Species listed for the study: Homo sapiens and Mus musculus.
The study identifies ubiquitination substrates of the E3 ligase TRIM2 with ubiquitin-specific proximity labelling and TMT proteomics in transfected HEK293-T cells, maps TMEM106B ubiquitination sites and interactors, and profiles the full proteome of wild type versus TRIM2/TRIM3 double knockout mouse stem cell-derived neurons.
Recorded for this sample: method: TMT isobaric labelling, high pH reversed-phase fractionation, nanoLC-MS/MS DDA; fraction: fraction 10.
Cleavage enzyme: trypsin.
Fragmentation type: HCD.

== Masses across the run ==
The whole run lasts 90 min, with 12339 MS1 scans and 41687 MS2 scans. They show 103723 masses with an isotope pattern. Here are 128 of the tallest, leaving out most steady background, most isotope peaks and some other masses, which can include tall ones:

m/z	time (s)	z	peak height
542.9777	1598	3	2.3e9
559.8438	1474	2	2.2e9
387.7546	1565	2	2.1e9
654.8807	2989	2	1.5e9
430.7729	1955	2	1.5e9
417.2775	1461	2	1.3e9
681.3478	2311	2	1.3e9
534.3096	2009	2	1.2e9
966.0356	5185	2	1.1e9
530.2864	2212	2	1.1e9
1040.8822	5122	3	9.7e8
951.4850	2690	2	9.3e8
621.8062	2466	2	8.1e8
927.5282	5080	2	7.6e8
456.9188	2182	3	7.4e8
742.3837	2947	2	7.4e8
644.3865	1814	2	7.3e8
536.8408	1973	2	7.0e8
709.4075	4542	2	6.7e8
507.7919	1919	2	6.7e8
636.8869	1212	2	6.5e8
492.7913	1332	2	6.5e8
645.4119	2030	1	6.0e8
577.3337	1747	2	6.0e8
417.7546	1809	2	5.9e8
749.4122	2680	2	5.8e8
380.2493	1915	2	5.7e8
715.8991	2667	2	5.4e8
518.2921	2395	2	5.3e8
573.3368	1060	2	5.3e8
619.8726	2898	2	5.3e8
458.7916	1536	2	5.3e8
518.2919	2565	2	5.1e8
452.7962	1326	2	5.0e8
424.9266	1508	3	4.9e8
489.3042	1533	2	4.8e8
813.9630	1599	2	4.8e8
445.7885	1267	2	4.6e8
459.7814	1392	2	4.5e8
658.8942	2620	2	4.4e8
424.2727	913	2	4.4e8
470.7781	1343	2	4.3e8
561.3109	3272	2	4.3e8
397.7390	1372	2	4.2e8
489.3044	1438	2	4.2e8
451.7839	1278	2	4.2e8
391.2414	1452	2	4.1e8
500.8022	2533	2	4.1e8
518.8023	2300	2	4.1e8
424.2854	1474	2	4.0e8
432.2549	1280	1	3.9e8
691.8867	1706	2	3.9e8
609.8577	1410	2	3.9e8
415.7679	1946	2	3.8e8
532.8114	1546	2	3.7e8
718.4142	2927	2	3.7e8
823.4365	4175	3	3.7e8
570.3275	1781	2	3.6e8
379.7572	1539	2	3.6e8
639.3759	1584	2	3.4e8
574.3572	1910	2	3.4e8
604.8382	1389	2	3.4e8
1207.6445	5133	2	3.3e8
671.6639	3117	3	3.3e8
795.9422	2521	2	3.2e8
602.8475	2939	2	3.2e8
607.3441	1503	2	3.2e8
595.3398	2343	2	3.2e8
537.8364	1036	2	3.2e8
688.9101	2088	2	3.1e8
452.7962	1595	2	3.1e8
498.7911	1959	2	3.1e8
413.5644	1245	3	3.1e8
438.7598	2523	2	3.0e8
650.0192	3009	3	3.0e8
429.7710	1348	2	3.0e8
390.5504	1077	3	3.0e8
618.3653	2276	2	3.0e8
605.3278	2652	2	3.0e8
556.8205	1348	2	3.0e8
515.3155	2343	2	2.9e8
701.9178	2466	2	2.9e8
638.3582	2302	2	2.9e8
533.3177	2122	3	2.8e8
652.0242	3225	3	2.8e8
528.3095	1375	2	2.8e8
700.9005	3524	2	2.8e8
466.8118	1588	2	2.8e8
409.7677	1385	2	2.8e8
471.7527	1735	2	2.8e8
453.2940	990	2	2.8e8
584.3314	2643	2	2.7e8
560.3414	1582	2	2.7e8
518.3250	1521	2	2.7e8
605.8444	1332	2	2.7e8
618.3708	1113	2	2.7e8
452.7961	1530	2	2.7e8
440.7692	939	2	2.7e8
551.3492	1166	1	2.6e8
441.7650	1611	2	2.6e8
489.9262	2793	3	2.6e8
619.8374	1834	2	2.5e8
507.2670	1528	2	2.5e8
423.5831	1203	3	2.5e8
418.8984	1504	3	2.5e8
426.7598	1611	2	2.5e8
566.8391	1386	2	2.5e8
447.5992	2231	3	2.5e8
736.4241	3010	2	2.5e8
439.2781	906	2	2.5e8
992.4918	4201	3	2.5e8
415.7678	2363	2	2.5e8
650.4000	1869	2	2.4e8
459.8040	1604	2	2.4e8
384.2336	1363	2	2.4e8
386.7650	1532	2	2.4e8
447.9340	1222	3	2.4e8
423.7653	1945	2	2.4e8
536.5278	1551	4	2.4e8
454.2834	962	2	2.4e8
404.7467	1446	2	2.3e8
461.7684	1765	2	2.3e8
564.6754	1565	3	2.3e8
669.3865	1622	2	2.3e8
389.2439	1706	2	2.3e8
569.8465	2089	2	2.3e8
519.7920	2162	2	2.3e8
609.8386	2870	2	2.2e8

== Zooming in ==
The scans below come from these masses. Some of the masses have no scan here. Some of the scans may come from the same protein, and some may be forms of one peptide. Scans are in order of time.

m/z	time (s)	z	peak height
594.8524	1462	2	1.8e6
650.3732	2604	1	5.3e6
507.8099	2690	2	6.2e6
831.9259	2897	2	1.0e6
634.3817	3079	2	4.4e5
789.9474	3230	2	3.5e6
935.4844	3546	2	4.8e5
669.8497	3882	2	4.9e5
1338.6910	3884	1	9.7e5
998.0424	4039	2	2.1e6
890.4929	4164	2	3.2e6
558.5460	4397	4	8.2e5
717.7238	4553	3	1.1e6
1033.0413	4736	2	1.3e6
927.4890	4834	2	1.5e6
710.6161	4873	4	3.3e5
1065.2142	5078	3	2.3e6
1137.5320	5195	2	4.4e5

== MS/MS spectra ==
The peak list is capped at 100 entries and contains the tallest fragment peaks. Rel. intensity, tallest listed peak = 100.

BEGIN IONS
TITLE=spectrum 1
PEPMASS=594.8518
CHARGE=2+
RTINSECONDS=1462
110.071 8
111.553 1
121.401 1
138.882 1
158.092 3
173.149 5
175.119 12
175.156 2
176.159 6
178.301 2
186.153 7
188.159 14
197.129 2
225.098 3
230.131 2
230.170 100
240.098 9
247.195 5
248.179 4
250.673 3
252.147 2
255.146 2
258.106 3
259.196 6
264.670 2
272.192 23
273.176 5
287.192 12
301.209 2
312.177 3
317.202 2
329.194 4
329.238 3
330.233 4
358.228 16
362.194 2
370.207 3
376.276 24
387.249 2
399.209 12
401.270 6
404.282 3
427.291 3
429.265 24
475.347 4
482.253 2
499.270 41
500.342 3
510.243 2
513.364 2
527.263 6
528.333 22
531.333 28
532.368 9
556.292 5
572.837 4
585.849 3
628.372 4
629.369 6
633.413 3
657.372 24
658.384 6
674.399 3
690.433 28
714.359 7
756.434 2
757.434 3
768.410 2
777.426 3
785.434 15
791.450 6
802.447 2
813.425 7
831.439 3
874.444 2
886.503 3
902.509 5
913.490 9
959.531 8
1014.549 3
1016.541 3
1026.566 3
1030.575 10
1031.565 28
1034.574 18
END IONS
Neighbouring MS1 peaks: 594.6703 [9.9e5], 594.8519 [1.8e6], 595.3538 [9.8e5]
Annotated peaks: 376.276: y1 +K(tmt) | 475.347: y2 +V | 532.368: y3 +G | 633.413: y4 +T | 690.433: y5 +G | 902.509: y7 +PD | 287.192: b1 +(tmt)-G | 499.270: b3 +PD | 556.292: b4 +G | 714.359: b6 +TG | 813.425: b7 +V | 259.196: a1 | 785.434: a7 | 585.849: precursor-H2O++ | 230.170: cleaved tag
Hits: {"(tmt)-GPDGTGVK(tmt)": "high, 99%"}

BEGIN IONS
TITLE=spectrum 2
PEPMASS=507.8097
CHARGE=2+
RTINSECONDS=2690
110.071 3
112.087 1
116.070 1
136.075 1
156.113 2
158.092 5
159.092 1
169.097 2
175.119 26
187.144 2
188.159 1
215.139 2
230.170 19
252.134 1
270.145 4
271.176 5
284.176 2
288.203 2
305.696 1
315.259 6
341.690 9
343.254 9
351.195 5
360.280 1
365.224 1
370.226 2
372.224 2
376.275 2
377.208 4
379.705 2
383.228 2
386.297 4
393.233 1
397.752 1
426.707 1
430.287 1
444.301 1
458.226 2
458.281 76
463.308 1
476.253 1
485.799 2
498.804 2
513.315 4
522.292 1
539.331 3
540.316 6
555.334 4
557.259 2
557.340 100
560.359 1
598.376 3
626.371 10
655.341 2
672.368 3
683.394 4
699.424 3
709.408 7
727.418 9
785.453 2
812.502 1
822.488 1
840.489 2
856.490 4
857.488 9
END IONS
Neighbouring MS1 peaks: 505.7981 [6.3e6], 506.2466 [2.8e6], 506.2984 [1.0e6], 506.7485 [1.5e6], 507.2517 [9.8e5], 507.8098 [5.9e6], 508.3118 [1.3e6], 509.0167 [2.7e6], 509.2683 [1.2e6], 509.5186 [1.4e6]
Annotated peaks: 175.119: y1 +R | 288.203: y2 +L | 557.340: y5 +PAT | 672.368: y6 +D | 343.254: b1 +(tmt)-L | 458.281: b2 +D | 555.334: b3 +P | 626.371: b4 +A | 727.418: b5 +T | 158.092: y1-NH3 | 271.176: y2-NH3 | 372.224: y3-NH3 | 539.331: y5-H2O | 540.316: y5-NH3 | 655.341: y6-NH3 | 709.408: b5-H2O | 822.488: b6-H2O | 315.259: a1 | 430.287: a2 | 598.376: a4 | 699.424: a5 | 498.804: precursor-H2O++ | 169.097: PA internal | 187.144: TL-CO internal | 215.139: TL internal | 252.134: PAT-H2O internal | 270.145: PAT internal | 383.228: PATL internal | 112.087: imm(R-NH3) | 230.170: cleaved tag
Hits: {"(tmt)-LDPATLR": "high, 99%"}

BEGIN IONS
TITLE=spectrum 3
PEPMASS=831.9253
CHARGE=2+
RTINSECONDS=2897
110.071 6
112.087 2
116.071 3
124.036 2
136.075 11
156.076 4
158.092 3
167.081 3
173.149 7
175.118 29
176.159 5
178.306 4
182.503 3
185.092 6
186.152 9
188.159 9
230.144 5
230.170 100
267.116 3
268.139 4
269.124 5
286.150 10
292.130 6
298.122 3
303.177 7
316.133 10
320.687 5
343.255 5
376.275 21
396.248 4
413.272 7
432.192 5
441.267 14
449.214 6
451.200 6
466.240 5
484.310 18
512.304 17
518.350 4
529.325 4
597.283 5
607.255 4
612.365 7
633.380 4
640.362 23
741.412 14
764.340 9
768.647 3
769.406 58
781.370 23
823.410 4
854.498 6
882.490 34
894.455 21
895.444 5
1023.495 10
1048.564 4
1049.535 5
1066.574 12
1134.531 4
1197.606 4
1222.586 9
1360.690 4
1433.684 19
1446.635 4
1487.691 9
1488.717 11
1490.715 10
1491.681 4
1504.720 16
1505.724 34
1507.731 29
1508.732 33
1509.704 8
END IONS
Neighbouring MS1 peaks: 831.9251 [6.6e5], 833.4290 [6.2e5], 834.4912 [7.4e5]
Annotated peaks: 175.118: y1 +R | 303.177: y2 +Q | 466.240: y3 +Y | 597.283: y4 +M | 781.370: y6 +PS | 894.455: y7 +L | 1023.495: y8 +E | 1222.586: y10 +AQ | 441.267: b2 +(tmt)-PN | 512.304: b3 +A | 640.362: b4 +Q | 769.406: b5 +E | 882.490: b6 +L | 1066.574: b8 +PS | 1197.606: b9 +M | 1360.690: b10 +Y | 1488.717: b11 +Q | 158.092: y1-NH3 | 286.150: y2-NH3 | 449.214: y3-NH3 | 764.340: y6-NH3 | 1134.531: y9-NH3 | 1048.564: b8-H2O | 1049.535: b8-NH3 | 413.272: a2 | 484.310: a3 | 612.365: a4 | 741.412: a5 | 854.498: a6 | 823.410: precursor-NH3++ | 167.081: PS-H2O internal | 185.092: PS internal | 292.130: YQ internal | 298.122: PSM-H2O internal | 316.133: PSM internal | 607.255: PSMYQ internal | 112.087: imm(R-NH3) | 136.075: imm(Y) | 230.170: cleaved tag
Hits: {"(tmt)-PNAQELPSMYQR": "high, 99%"}

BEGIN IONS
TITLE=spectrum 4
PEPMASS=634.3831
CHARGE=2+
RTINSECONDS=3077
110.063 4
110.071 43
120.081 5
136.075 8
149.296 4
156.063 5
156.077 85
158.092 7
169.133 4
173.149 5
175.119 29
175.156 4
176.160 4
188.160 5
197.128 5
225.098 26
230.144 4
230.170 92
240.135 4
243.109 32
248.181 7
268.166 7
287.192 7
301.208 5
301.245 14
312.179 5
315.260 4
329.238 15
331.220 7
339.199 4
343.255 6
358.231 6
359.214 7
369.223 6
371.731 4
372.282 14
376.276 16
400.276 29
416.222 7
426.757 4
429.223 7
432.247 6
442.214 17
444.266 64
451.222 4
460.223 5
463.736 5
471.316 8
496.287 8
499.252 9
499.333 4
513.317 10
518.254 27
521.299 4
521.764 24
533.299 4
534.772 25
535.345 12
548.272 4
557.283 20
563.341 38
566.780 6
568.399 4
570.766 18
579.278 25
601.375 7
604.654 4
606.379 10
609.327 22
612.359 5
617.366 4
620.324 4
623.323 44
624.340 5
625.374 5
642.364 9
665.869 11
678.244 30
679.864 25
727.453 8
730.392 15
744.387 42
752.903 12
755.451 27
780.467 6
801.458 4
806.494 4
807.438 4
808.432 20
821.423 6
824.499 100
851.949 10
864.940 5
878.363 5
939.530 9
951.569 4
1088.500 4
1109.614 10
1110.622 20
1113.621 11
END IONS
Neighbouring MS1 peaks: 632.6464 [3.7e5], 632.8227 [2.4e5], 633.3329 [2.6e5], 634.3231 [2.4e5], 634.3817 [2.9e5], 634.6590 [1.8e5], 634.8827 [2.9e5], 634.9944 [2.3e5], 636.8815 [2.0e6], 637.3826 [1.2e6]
Annotated peaks: 175.119: y1 +R | 513.317: y5 | 727.453: y7 +TL | 824.499: y8 +P | 939.530: y9 +D | 329.238: b1 +(tmt)-V | 444.266: b2 +D | 642.364: b4 +PT | 755.451: b5 +L | 951.569: b7 +PV | 158.092: y1-NH3 | 496.287: y5-NH3 | 806.494: y8-H2O | 301.245: a1 | 625.374: precursor-H2O++ | 268.166: PVA internal | 230.170: cleaved tag
Hits: {"(tmt)-VDPTLPVAAR": "high, 99%"}

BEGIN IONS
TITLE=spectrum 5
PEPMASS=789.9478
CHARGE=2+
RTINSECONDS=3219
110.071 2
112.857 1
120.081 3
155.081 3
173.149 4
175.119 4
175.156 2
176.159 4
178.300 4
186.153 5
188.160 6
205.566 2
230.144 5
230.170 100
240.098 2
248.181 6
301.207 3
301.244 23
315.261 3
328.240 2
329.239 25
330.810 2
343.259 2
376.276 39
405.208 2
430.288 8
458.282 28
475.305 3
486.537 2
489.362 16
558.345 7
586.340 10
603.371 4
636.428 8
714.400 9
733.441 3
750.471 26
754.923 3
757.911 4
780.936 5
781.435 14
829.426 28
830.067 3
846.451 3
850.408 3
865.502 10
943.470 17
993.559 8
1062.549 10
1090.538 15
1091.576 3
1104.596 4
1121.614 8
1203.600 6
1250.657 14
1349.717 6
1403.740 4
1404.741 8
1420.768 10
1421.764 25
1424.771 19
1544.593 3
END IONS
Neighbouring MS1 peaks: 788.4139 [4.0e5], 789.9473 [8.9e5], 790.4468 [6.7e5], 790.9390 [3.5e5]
Annotated peaks: 376.276: y1 +K(tmt) | 489.362: y2 +L | 636.428: y3 +F | 750.471: y4 +N | 865.502: y5 +D | 993.559: y6 +Q | 1121.614: y7 +Q | 1250.657: y8 +E | 329.239: b1 +(tmt)-V | 458.282: b2 +E | 586.340: b3 +Q | 714.400: b4 +Q | 829.426: b5 +D | 943.470: b6 +N | 1090.538: b7 +F | 733.441: y4-NH3 | 1104.596: y7-NH3 | 301.244: a1 | 430.288: a2 | 558.345: a3 | 1062.549: a7 | 780.936: precursor-H2O++ | 781.435: precursor-NH3++ | 120.081: imm(F) | 230.170: cleaved tag
Hits: {"(tmt)-VEQQDNFLK(tmt)": "high, 99%"}

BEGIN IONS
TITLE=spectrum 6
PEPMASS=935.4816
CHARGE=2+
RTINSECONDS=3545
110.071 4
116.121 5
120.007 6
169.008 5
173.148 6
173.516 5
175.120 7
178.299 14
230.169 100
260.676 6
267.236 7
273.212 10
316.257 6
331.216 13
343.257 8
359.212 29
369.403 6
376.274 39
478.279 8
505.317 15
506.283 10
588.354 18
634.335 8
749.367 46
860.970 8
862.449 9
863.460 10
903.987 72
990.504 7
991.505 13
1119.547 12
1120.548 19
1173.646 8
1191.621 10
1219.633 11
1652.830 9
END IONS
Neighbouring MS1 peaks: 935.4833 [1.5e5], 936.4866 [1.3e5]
Annotated peaks: 376.274: y1 +K(tmt) | 505.317: y2 +E | 359.212: b1 +(tmt)-E | 506.283: b2 +F | 634.335: b3 +Q | 749.367: b4 +D | 862.449: b5 +L | 990.504: b6 +Q | 1119.547: b7 +E | 588.354: y3-CH4SO | 991.505: y6-NH3 | 331.216: a1 | 478.279: a2 | 230.169: cleaved tag | 863.460: b5 isotope
Hits: {"(tmt)-EFQDLQEVM(ox)EK(tmt)": "high, 99%"}

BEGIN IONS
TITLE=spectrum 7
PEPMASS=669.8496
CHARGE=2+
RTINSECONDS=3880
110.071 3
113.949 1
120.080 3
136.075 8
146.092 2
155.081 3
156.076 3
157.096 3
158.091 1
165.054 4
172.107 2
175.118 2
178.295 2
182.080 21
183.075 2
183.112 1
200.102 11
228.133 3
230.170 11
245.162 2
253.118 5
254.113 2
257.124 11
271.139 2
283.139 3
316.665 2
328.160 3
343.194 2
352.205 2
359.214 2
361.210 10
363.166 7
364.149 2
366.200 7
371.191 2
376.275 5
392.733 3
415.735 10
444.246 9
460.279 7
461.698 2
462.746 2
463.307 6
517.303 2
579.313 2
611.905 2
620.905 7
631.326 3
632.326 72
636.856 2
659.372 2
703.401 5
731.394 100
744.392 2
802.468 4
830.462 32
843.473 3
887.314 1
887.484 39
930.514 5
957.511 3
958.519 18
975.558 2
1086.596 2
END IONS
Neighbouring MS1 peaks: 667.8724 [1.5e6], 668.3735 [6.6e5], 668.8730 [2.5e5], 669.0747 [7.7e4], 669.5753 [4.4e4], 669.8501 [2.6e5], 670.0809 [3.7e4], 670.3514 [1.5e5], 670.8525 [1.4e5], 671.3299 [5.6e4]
Annotated peaks: 182.080: y1 +Y | 253.118: y2 +A | 361.210: b1 +(tmt)-M | 460.279: b2 +V | 517.303: b3 +G | 632.326: b4 +D | 731.394: b5 +V | 830.462: b6 +V | 887.484: b7 +G | 958.519: b8 +A | 363.166: y3-H2O | 364.149: y3-NH3 | 703.401: a5 | 802.468: a6 | 157.096: VG internal | 172.107: AQ-CO internal | 200.102: AQ internal | 228.133: VGA internal | 257.124: GAQ internal | 271.139: AQA internal | 328.160: GAQA internal | 371.191: VGDV internal | 136.075: imm(Y) | 230.170: cleaved tag
Hits: {"(tmt)-MVGDVVGAQAY": "high, 99%"}

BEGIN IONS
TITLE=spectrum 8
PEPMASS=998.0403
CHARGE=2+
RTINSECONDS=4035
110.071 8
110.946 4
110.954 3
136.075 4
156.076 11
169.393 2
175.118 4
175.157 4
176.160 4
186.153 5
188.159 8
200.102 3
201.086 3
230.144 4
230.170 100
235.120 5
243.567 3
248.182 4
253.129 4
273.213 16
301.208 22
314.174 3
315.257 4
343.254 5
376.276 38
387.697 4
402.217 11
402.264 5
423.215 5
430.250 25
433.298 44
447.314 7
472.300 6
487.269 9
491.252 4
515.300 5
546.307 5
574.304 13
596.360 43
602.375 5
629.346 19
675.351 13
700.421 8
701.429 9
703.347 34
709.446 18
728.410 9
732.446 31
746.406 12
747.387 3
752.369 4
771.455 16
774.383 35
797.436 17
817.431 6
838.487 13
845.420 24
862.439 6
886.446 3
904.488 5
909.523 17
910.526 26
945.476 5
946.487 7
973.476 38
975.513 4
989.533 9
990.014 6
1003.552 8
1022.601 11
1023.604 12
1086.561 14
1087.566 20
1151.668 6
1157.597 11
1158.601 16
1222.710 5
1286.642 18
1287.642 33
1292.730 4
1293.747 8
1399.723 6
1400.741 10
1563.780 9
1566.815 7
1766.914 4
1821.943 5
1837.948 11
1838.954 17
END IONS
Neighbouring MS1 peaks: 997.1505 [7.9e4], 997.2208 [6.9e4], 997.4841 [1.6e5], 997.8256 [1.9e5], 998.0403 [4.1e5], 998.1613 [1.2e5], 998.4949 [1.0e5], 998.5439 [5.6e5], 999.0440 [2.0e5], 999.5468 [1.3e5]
Annotated peaks: 376.276: y1 +K(tmt) | 433.298: y2 +G | 596.360: y3 +Y | 709.446: y4 +I | 838.487: y5 +E | 909.523: y6 +A | 1022.601: y7 +L | 1292.730: y10 +AAQ | 301.208: b1 +(tmt)-A | 430.250: b2 +E | 487.269: b3 +G | 574.304: b4 +S | 703.347: b5 +E | 774.383: b6 +A | 845.420: b7 +A | 973.476: b8 +Q | 1086.561: b9 +L | 1157.597: b10 +A | 1286.642: b11 +E | 1399.723: b12 +I | 746.406: y12-NH3++ | 273.213: a1 | 546.307: a4 | 675.351: a5 | 817.431: a7 | 989.533: precursor-NH3++ | 200.102: AQ internal | 201.086: EA internal | 136.075: imm(Y) | 230.170: cleaved tag | 1023.604: y7 isotope
Hits: {"(tmt)-AEGSEAAQLAEIYGK(tmt)": "high, 99%"}

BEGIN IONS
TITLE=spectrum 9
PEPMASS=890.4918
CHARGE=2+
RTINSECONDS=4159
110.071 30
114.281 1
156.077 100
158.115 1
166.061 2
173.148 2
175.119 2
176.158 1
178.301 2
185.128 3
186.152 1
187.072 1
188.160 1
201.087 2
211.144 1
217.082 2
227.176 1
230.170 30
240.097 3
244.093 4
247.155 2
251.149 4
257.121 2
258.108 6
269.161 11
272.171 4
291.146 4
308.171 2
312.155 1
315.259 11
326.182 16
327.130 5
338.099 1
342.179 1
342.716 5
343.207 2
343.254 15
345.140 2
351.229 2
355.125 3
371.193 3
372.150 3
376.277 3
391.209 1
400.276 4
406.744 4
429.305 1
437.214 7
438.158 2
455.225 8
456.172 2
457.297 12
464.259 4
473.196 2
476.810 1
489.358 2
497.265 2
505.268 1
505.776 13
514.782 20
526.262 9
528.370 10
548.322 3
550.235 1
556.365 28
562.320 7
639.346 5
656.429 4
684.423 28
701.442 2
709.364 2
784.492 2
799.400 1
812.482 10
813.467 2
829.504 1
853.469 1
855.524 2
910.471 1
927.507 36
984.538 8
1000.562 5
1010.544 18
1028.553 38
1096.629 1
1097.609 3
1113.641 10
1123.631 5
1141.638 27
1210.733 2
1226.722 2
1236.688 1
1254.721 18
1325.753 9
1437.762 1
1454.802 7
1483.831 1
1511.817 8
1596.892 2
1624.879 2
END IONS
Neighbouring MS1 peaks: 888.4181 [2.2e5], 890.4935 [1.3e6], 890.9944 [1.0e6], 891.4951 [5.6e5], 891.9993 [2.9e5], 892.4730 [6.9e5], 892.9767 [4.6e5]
Annotated peaks: 156.077: y1 +H | 269.161: y2 +L | 326.182: y3 +G | 455.225: y4 +E | 526.262: y5 +A | 639.346: y6 +L | 853.469: y8 +TI | 343.254: b1 +(tmt)-I | 400.276: b2 +G | 457.297: b3 +G | 556.365: b4 +V | 684.423: b5 +Q | 812.482: b6 +Q | 927.507: b7 +D | 1028.553: b8 +T | 1141.638: b9 +I | 1254.721: b10 +L | 1325.753: b11 +A | 1454.802: b12 +E | 1511.817: b13 +G | 251.149: y2-H2O | 308.171: y3-H2O | 437.214: y4-H2O | 1010.544: b8-H2O | 1123.631: b9-H2O | 315.259: a1 | 429.305: a3 | 528.370: a4 | 656.429: a5 | 784.492: a6 | 1000.562: a8 | 1113.641: a9 | 1226.722: a10 | 1483.831: a13 | 185.128: LA internal | 187.072: EG internal | 201.087: AE internal | 217.082: DT internal | 227.176: IL internal | 240.097: AEG-H2O internal | 244.093: QD internal | 258.108: AEG internal | 327.130: QDT-H2O internal | 342.179: GGVQ internal | 345.140: QDT internal | 371.193: LAEG internal | 372.150: QQD internal | 473.196: QQDT internal | 110.071: imm(H) | 230.170: cleaved tag
Hits: {"(tmt)-IGGVQQDTILAEGLH": "high, 99%"}

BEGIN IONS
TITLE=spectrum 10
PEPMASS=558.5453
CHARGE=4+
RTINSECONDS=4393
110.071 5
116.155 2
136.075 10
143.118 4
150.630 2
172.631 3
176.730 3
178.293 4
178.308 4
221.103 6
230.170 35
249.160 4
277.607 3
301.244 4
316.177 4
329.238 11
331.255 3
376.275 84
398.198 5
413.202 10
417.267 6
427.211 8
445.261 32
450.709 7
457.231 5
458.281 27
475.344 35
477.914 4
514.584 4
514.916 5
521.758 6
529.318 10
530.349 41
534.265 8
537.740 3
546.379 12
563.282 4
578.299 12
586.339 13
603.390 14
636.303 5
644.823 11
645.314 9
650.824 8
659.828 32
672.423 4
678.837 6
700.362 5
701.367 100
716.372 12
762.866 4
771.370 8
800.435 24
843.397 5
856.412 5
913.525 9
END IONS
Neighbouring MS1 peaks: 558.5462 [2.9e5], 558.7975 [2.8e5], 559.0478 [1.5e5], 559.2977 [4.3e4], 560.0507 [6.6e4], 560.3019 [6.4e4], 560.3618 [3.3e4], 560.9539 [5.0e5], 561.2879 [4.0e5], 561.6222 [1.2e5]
Annotated peaks: 376.275: y1 +K(tmt) | 475.344: y2 +V | 546.379: y3 +A | 521.758: y8++ | 578.299: y9++ +I | 659.828: y10++ +Y | 716.372: y11++ +I | 329.238: b1 +(tmt)-V | 458.281: b2 +E | 529.318: b3 +A | 586.339: b4 +G | 701.367: b5 +D | 800.435: b6 +V | 913.525: b7 +I | 672.423: y5-H2O | 650.824: y10-H2O++ | 301.244: a1 | 136.075: imm(Y) | 230.170: cleaved tag
Hits: {"(tmt)-VEAGDVIYIEANSGAVK(tmt) and a calcium ion in place of two protons (+37.947 Da), position not fixed by the fragments": "fairly high, 90%"}

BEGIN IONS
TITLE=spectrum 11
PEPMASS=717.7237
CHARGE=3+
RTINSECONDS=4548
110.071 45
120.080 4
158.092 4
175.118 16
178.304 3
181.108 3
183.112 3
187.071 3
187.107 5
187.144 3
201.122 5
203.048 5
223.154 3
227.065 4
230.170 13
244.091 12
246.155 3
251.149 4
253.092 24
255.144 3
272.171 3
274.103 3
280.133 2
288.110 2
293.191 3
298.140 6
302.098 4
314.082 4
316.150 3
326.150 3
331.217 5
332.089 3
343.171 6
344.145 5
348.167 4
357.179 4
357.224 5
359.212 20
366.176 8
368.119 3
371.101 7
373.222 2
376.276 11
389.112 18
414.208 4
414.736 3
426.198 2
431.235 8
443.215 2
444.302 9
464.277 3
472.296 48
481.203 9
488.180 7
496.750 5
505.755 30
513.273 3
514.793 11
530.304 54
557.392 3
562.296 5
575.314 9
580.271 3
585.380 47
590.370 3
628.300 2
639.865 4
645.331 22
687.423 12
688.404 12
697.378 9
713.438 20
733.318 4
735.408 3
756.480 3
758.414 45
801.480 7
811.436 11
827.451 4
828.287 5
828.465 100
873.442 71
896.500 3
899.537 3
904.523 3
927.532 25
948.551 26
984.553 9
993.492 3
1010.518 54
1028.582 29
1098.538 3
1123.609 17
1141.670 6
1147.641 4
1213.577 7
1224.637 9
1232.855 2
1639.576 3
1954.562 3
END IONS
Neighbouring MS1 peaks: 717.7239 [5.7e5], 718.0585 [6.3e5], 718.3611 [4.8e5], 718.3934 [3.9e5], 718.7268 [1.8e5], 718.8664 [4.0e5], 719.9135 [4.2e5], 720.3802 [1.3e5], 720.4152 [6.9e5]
Annotated peaks: 175.118: y1 +R | 246.155: y2 +A | 431.235: y4 +AN | 530.304: y5 +V | 645.331: y6 +D | 758.414: y7 +L | 873.442: y8 +D | 505.755: y9++ +H | 562.296: y10++ +L | 1224.637: y11 +T | 359.212: b1 +(tmt)-E | 472.296: b2 +I | 585.380: b3 +I | 713.438: b4 +Q | 828.465: b5 +D | 927.532: b6 +V | 1028.582: b7 +T | 1141.670: b8 +L | 639.865: b9++ +H | 697.378: b10++ +D | 811.436: b12++ +LD | 158.092: y1-NH3 | 343.171: y3-NH3 | 414.208: y4-NH3 | 513.273: y5-NH3 | 628.300: y6-NH3 | 496.750: y9-H2O++ | 331.217: a1 | 444.302: a2 | 899.537: a6 | 183.112: VT-H2O internal | 201.122: VT internal | 223.154: LH-CO internal | 244.091: QD internal | 251.149: LH internal | 253.092: HD internal | 298.140: DVT-H2O internal | 316.150: DVT internal | 344.145: DLD internal | 357.179: IQD internal | 366.176: LHD internal | 443.215: DLDV internal | 481.203: HDLD internal | 110.071: imm(H) | 230.170: cleaved tag
Hits: {"(tmt)-EIIQDVTLHDLDVANAR": "high, 99%"}

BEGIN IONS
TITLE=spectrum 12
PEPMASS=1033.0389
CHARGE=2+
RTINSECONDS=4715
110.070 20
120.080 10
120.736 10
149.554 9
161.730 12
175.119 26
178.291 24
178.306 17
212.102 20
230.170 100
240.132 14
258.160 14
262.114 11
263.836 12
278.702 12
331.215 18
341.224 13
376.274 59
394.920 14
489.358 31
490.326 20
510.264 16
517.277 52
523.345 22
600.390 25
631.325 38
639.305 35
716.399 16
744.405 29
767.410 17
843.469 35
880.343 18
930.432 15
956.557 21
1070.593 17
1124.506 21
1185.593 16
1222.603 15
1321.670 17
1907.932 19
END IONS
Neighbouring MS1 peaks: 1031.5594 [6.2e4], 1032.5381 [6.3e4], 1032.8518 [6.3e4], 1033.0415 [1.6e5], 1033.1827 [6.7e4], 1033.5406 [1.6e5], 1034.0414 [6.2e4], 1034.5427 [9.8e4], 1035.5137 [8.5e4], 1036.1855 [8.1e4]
Annotated peaks: 175.119: y1 +R | 510.264: y4 +SFT | 639.305: y5 +E | 1222.603: y10 | 1321.670: y11 +V | 331.215: b1 +(tmt)-T | 517.277: b3 +AD | 631.325: b4 +N | 744.405: b5 +L | 843.469: b6 +V | 956.557: b7 +L | 1070.593: b8 +N | 258.160: y2-H2O | 120.080: imm(F) | 230.170: cleaved tag
Hits: {"(tmt)-TADNLVLNLQDESFTR": "high, 99%"}

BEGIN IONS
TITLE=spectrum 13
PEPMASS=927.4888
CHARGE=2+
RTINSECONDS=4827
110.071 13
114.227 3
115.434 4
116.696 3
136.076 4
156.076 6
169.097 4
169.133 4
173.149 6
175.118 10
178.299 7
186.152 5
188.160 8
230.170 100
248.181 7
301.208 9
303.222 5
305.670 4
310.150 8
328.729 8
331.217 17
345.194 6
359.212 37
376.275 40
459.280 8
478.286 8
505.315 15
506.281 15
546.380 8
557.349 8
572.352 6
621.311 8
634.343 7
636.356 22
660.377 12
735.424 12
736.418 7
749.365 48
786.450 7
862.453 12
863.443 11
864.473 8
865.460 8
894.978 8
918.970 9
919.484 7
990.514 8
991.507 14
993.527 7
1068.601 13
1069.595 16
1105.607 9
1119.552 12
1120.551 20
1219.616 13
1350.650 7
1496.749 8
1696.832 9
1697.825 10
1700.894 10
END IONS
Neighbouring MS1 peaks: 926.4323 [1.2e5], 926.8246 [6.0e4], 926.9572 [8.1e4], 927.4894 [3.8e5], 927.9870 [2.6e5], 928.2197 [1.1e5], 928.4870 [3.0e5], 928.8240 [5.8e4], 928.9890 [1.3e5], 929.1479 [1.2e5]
Relative to scan 6, this peptide measures about 15.99 Da lighter. Shared peaks include that scan's b2, b3, b4, b5, b6, b7, y1 and y2.
Annotated peaks: 376.275: y1 +K(tmt) | 505.315: y2 +E | 636.356: y3 +M | 735.424: y4 +V | 864.473: y5 +E | 1105.607: y7 +LQ | 359.212: b1 +(tmt)-E | 506.281: b2 +F | 634.343: b3 +Q | 749.365: b4 +D | 862.453: b5 +L | 990.514: b6 +Q | 1119.552: b7 +E | 331.217: a1 | 478.286: a2 | 918.970: precursor-NH3++ | 230.170: cleaved tag
Hits: {"(tmt)-EFQDLQEVMEK(tmt)": "high, 99%"}

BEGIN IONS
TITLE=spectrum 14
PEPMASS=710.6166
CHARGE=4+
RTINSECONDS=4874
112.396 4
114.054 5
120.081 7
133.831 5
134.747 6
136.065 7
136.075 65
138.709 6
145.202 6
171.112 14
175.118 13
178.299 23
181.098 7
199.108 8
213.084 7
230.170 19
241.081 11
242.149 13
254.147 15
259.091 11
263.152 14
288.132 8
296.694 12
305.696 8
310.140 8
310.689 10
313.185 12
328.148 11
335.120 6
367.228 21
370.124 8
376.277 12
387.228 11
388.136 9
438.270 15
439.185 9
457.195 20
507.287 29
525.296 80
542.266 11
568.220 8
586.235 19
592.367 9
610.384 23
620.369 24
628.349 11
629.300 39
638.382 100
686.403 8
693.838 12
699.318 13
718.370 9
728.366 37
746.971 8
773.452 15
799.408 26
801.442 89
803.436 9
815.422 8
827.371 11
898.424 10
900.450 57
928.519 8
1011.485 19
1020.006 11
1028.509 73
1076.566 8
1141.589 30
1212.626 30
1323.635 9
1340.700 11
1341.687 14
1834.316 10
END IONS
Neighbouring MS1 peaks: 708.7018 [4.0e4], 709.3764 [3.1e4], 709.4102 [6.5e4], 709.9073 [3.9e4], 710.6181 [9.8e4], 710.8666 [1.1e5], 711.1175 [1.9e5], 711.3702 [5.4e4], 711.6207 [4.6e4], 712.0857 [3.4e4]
Annotated peaks: 175.118: y1 +R | 542.266: y4 +HTE | 629.300: y5 +S | 728.366: y6 +V | 799.408: y7 +A | 900.450: y8 +T | 1028.509: y9 +Q | 1141.589: y10 +I | 1212.626: y11 +A | 1340.700: y12 +Q | 1020.006: y18++ | 367.228: b1 +(tmt)-H | 438.270: b2 +A | 525.296: b3 +S | 263.152: b3++ | 638.382: b4 +I | 801.442: b5 +Y | 693.838: b10++ | 1011.485: y9-NH3 | 507.287: b3-H2O | 254.147: b3-H2O++ | 620.369: b4-H2O | 310.689: b4-H2O++ | 610.384: a4 | 773.452: a5 | 171.112: AV internal | 181.098: PT-H2O internal | 199.108: PT internal | 241.081: EE-H2O internal | 242.149: LQ internal | 259.091: EE internal | 310.140: PTE-H2O internal | 313.185: LQA internal | 328.148: PTE internal | 370.124: EEE-H2O internal | 388.136: EEE internal | 586.235: PTEEE internal | 699.318: PTEEEL internal | 136.075: imm(Y) | 230.170: cleaved tag
Hits: {"(tmt)-HASIYPTEEELQAIQTAVSHTER": "high, 99%"}

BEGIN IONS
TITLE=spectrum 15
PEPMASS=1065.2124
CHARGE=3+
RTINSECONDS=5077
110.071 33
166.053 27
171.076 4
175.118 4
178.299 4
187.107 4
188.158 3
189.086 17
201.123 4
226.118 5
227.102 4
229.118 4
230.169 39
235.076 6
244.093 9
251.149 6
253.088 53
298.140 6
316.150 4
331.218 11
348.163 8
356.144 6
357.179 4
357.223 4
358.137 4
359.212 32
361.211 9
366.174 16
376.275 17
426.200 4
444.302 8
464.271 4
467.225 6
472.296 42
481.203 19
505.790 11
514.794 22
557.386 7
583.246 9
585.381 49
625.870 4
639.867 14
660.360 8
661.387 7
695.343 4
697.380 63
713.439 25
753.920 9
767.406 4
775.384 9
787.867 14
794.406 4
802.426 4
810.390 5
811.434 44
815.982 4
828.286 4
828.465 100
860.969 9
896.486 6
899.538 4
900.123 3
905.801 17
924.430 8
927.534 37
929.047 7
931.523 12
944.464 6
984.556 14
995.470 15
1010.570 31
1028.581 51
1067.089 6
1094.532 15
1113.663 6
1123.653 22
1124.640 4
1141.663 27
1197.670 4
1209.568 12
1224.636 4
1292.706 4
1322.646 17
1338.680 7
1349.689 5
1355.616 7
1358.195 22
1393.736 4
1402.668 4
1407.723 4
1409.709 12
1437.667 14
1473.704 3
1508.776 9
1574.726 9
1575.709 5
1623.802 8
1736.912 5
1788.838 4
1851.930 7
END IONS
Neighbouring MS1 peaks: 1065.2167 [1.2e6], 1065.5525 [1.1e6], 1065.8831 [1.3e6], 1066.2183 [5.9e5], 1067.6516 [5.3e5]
Relative to scan 11, the neutral mass is about 1042.47 Da heavier. Shared peaks include that scan's b4, b5, b6, b7, b8, b9++, b10++ and b12++. Shifted by that mass: scan 11's y4 to 1473.704 (y14 here).
Annotated peaks: 166.053: y1 +M(ox) | 253.088: y2 +S | 1402.668: y13 | 1473.704: y14 +A | 359.212: b1 +(tmt)-E | 472.296: b2 +I | 585.381: b3 +I | 713.439: b4 +Q | 828.465: b5 +D | 927.534: b6 +V | 1028.581: b7 +T | 1141.663: b8 +L | 639.867: b9++ +H | 697.380: b10++ +D | 753.920: b11++ +L | 811.434: b12++ +D | 860.969: b13++ +V | 896.486: b14++ +A | 1358.195: b23++ | 189.086: y2-CH4SO | 235.076: y2-H2O | 1224.636: y12-CH4SO | 1338.680: y13-CH4SO | 1508.776: y15-CH4SO | 1623.802: y16-CH4SO | 1409.709: y26-NH3++ | 1010.570: b7-H2O | 1123.653: b8-H2O | 1124.640: b8-NH3 | 802.426: b12-H2O++ | 1349.689: b23-NH3++ | 331.218: a1 | 444.302: a2 | 557.386: a3 | 899.538: a6 | 1113.663: a8 | 201.123: VT internal | 226.118: PQ internal | 229.118: DL internal | 244.093: QD internal | 251.149: LH internal | 298.140: DVT-H2O internal | 316.150: DVT internal | 357.179: IQD internal | 358.137: GGQD internal | 366.174: LHD internal | 467.225: TLHD internal | 481.203: HDLD internal | 583.246: PQGGQD internal | 110.071: imm(H) | 230.169: cleaved tag
Hits: {"(tmt)-EIIQDVTLHDLDVANARPQGGQDILSM(ox)": "high, 99%"}

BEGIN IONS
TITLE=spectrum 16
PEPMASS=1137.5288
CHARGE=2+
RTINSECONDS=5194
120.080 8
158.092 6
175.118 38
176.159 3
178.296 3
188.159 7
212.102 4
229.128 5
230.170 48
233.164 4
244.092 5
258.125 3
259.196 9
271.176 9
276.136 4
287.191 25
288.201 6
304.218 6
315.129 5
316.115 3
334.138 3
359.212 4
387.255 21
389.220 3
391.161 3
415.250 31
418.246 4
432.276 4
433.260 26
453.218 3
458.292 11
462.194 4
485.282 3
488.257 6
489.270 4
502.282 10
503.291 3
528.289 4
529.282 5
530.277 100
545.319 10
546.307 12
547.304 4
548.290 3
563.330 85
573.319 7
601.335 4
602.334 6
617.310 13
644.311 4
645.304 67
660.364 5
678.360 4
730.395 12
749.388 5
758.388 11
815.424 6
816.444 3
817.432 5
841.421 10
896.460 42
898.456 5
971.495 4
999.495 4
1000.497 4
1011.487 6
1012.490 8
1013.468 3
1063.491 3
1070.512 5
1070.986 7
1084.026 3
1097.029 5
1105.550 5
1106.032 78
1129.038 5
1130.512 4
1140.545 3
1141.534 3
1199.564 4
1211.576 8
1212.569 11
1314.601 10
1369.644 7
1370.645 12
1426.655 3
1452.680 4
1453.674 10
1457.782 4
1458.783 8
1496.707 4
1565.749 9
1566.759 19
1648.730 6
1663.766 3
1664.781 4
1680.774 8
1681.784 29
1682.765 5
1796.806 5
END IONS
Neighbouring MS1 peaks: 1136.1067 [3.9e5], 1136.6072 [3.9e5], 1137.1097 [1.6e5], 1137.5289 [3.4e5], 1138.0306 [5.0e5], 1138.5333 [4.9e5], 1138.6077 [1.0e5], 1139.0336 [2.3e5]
Annotated peaks: nothing assigned
Hits: no peptide assigned

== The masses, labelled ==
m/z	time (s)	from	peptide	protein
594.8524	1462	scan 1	(tmt)-GPDGTGVK(tmt)	Clstn1
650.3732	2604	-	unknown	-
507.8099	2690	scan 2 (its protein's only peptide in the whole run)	(tmt)-LDPATLR	Med23 (rests on one peptide)
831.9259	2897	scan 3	(tmt)-PNAQELPSMYQR	Phb2
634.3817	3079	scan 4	(tmt)-VDPTLPVAAR	Zfr2
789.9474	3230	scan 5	(tmt)-VEQQDNFLK(tmt)	Gle1
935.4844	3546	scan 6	(tmt)-EFQDLQEVM(ox)EK(tmt)	Gle1
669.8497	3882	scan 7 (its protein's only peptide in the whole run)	(tmt)-MVGDVVGAQAY	Ifitm2 (rests on one peptide)
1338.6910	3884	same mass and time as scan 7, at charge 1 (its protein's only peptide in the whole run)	(tmt)-MVGDVVGAQAY	Ifitm2 (rests on one peptide)
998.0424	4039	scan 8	(tmt)-AEGSEAAQLAEIYGK(tmt)	Abcf3
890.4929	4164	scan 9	(tmt)-IGGVQQDTILAEGLH	Phb2
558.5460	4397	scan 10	(tmt)-VEAGDVIYIEANSGAVK(tmt), carrying a calcium ion in place of two protons (+37.947 Da) at an undetermined site	Ruvbl1
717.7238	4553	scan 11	(tmt)-EIIQDVTLHDLDVANAR	Ruvbl1
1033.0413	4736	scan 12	(tmt)-TADNLVLNLQDESFTR	Phb2
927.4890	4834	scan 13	(tmt)-EFQDLQEVMEK(tmt)	Gle1
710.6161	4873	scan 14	(tmt)-HASIYPTEEELQAIQTAVSHTER	Zfr2
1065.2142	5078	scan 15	(tmt)-EIIQDVTLHDLDVANARPQGGQDILSM(ox)	Ruvbl1
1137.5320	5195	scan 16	unknown	-

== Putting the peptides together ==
- Scans 3, 9 and 12: 3 peptides of Prohibitin-2 (Phb2, O35129). These scans cover residues 55-69, 112-123 and 274-289 of its 299 residues.
- Scans 4 and 14: 2 peptides of Zinc finger RNA binding protein 2 (Zfr2, E9Q5M4). These scans cover residues 432-441 and 537-559 of its 874 residues.
- Scans 5, 6 and 13: 2 peptides of mRNA export factor GLE1 (Gle1, Q8R322). These scans cover residues 185-195 and 561-569 of its 699 residues.
- Scans 10, 11 and 15: 3 peptides of RuvB-like 1 (Ruvbl1, P60122). These scans cover residues 185-201 and 233-259 of its 456 residues.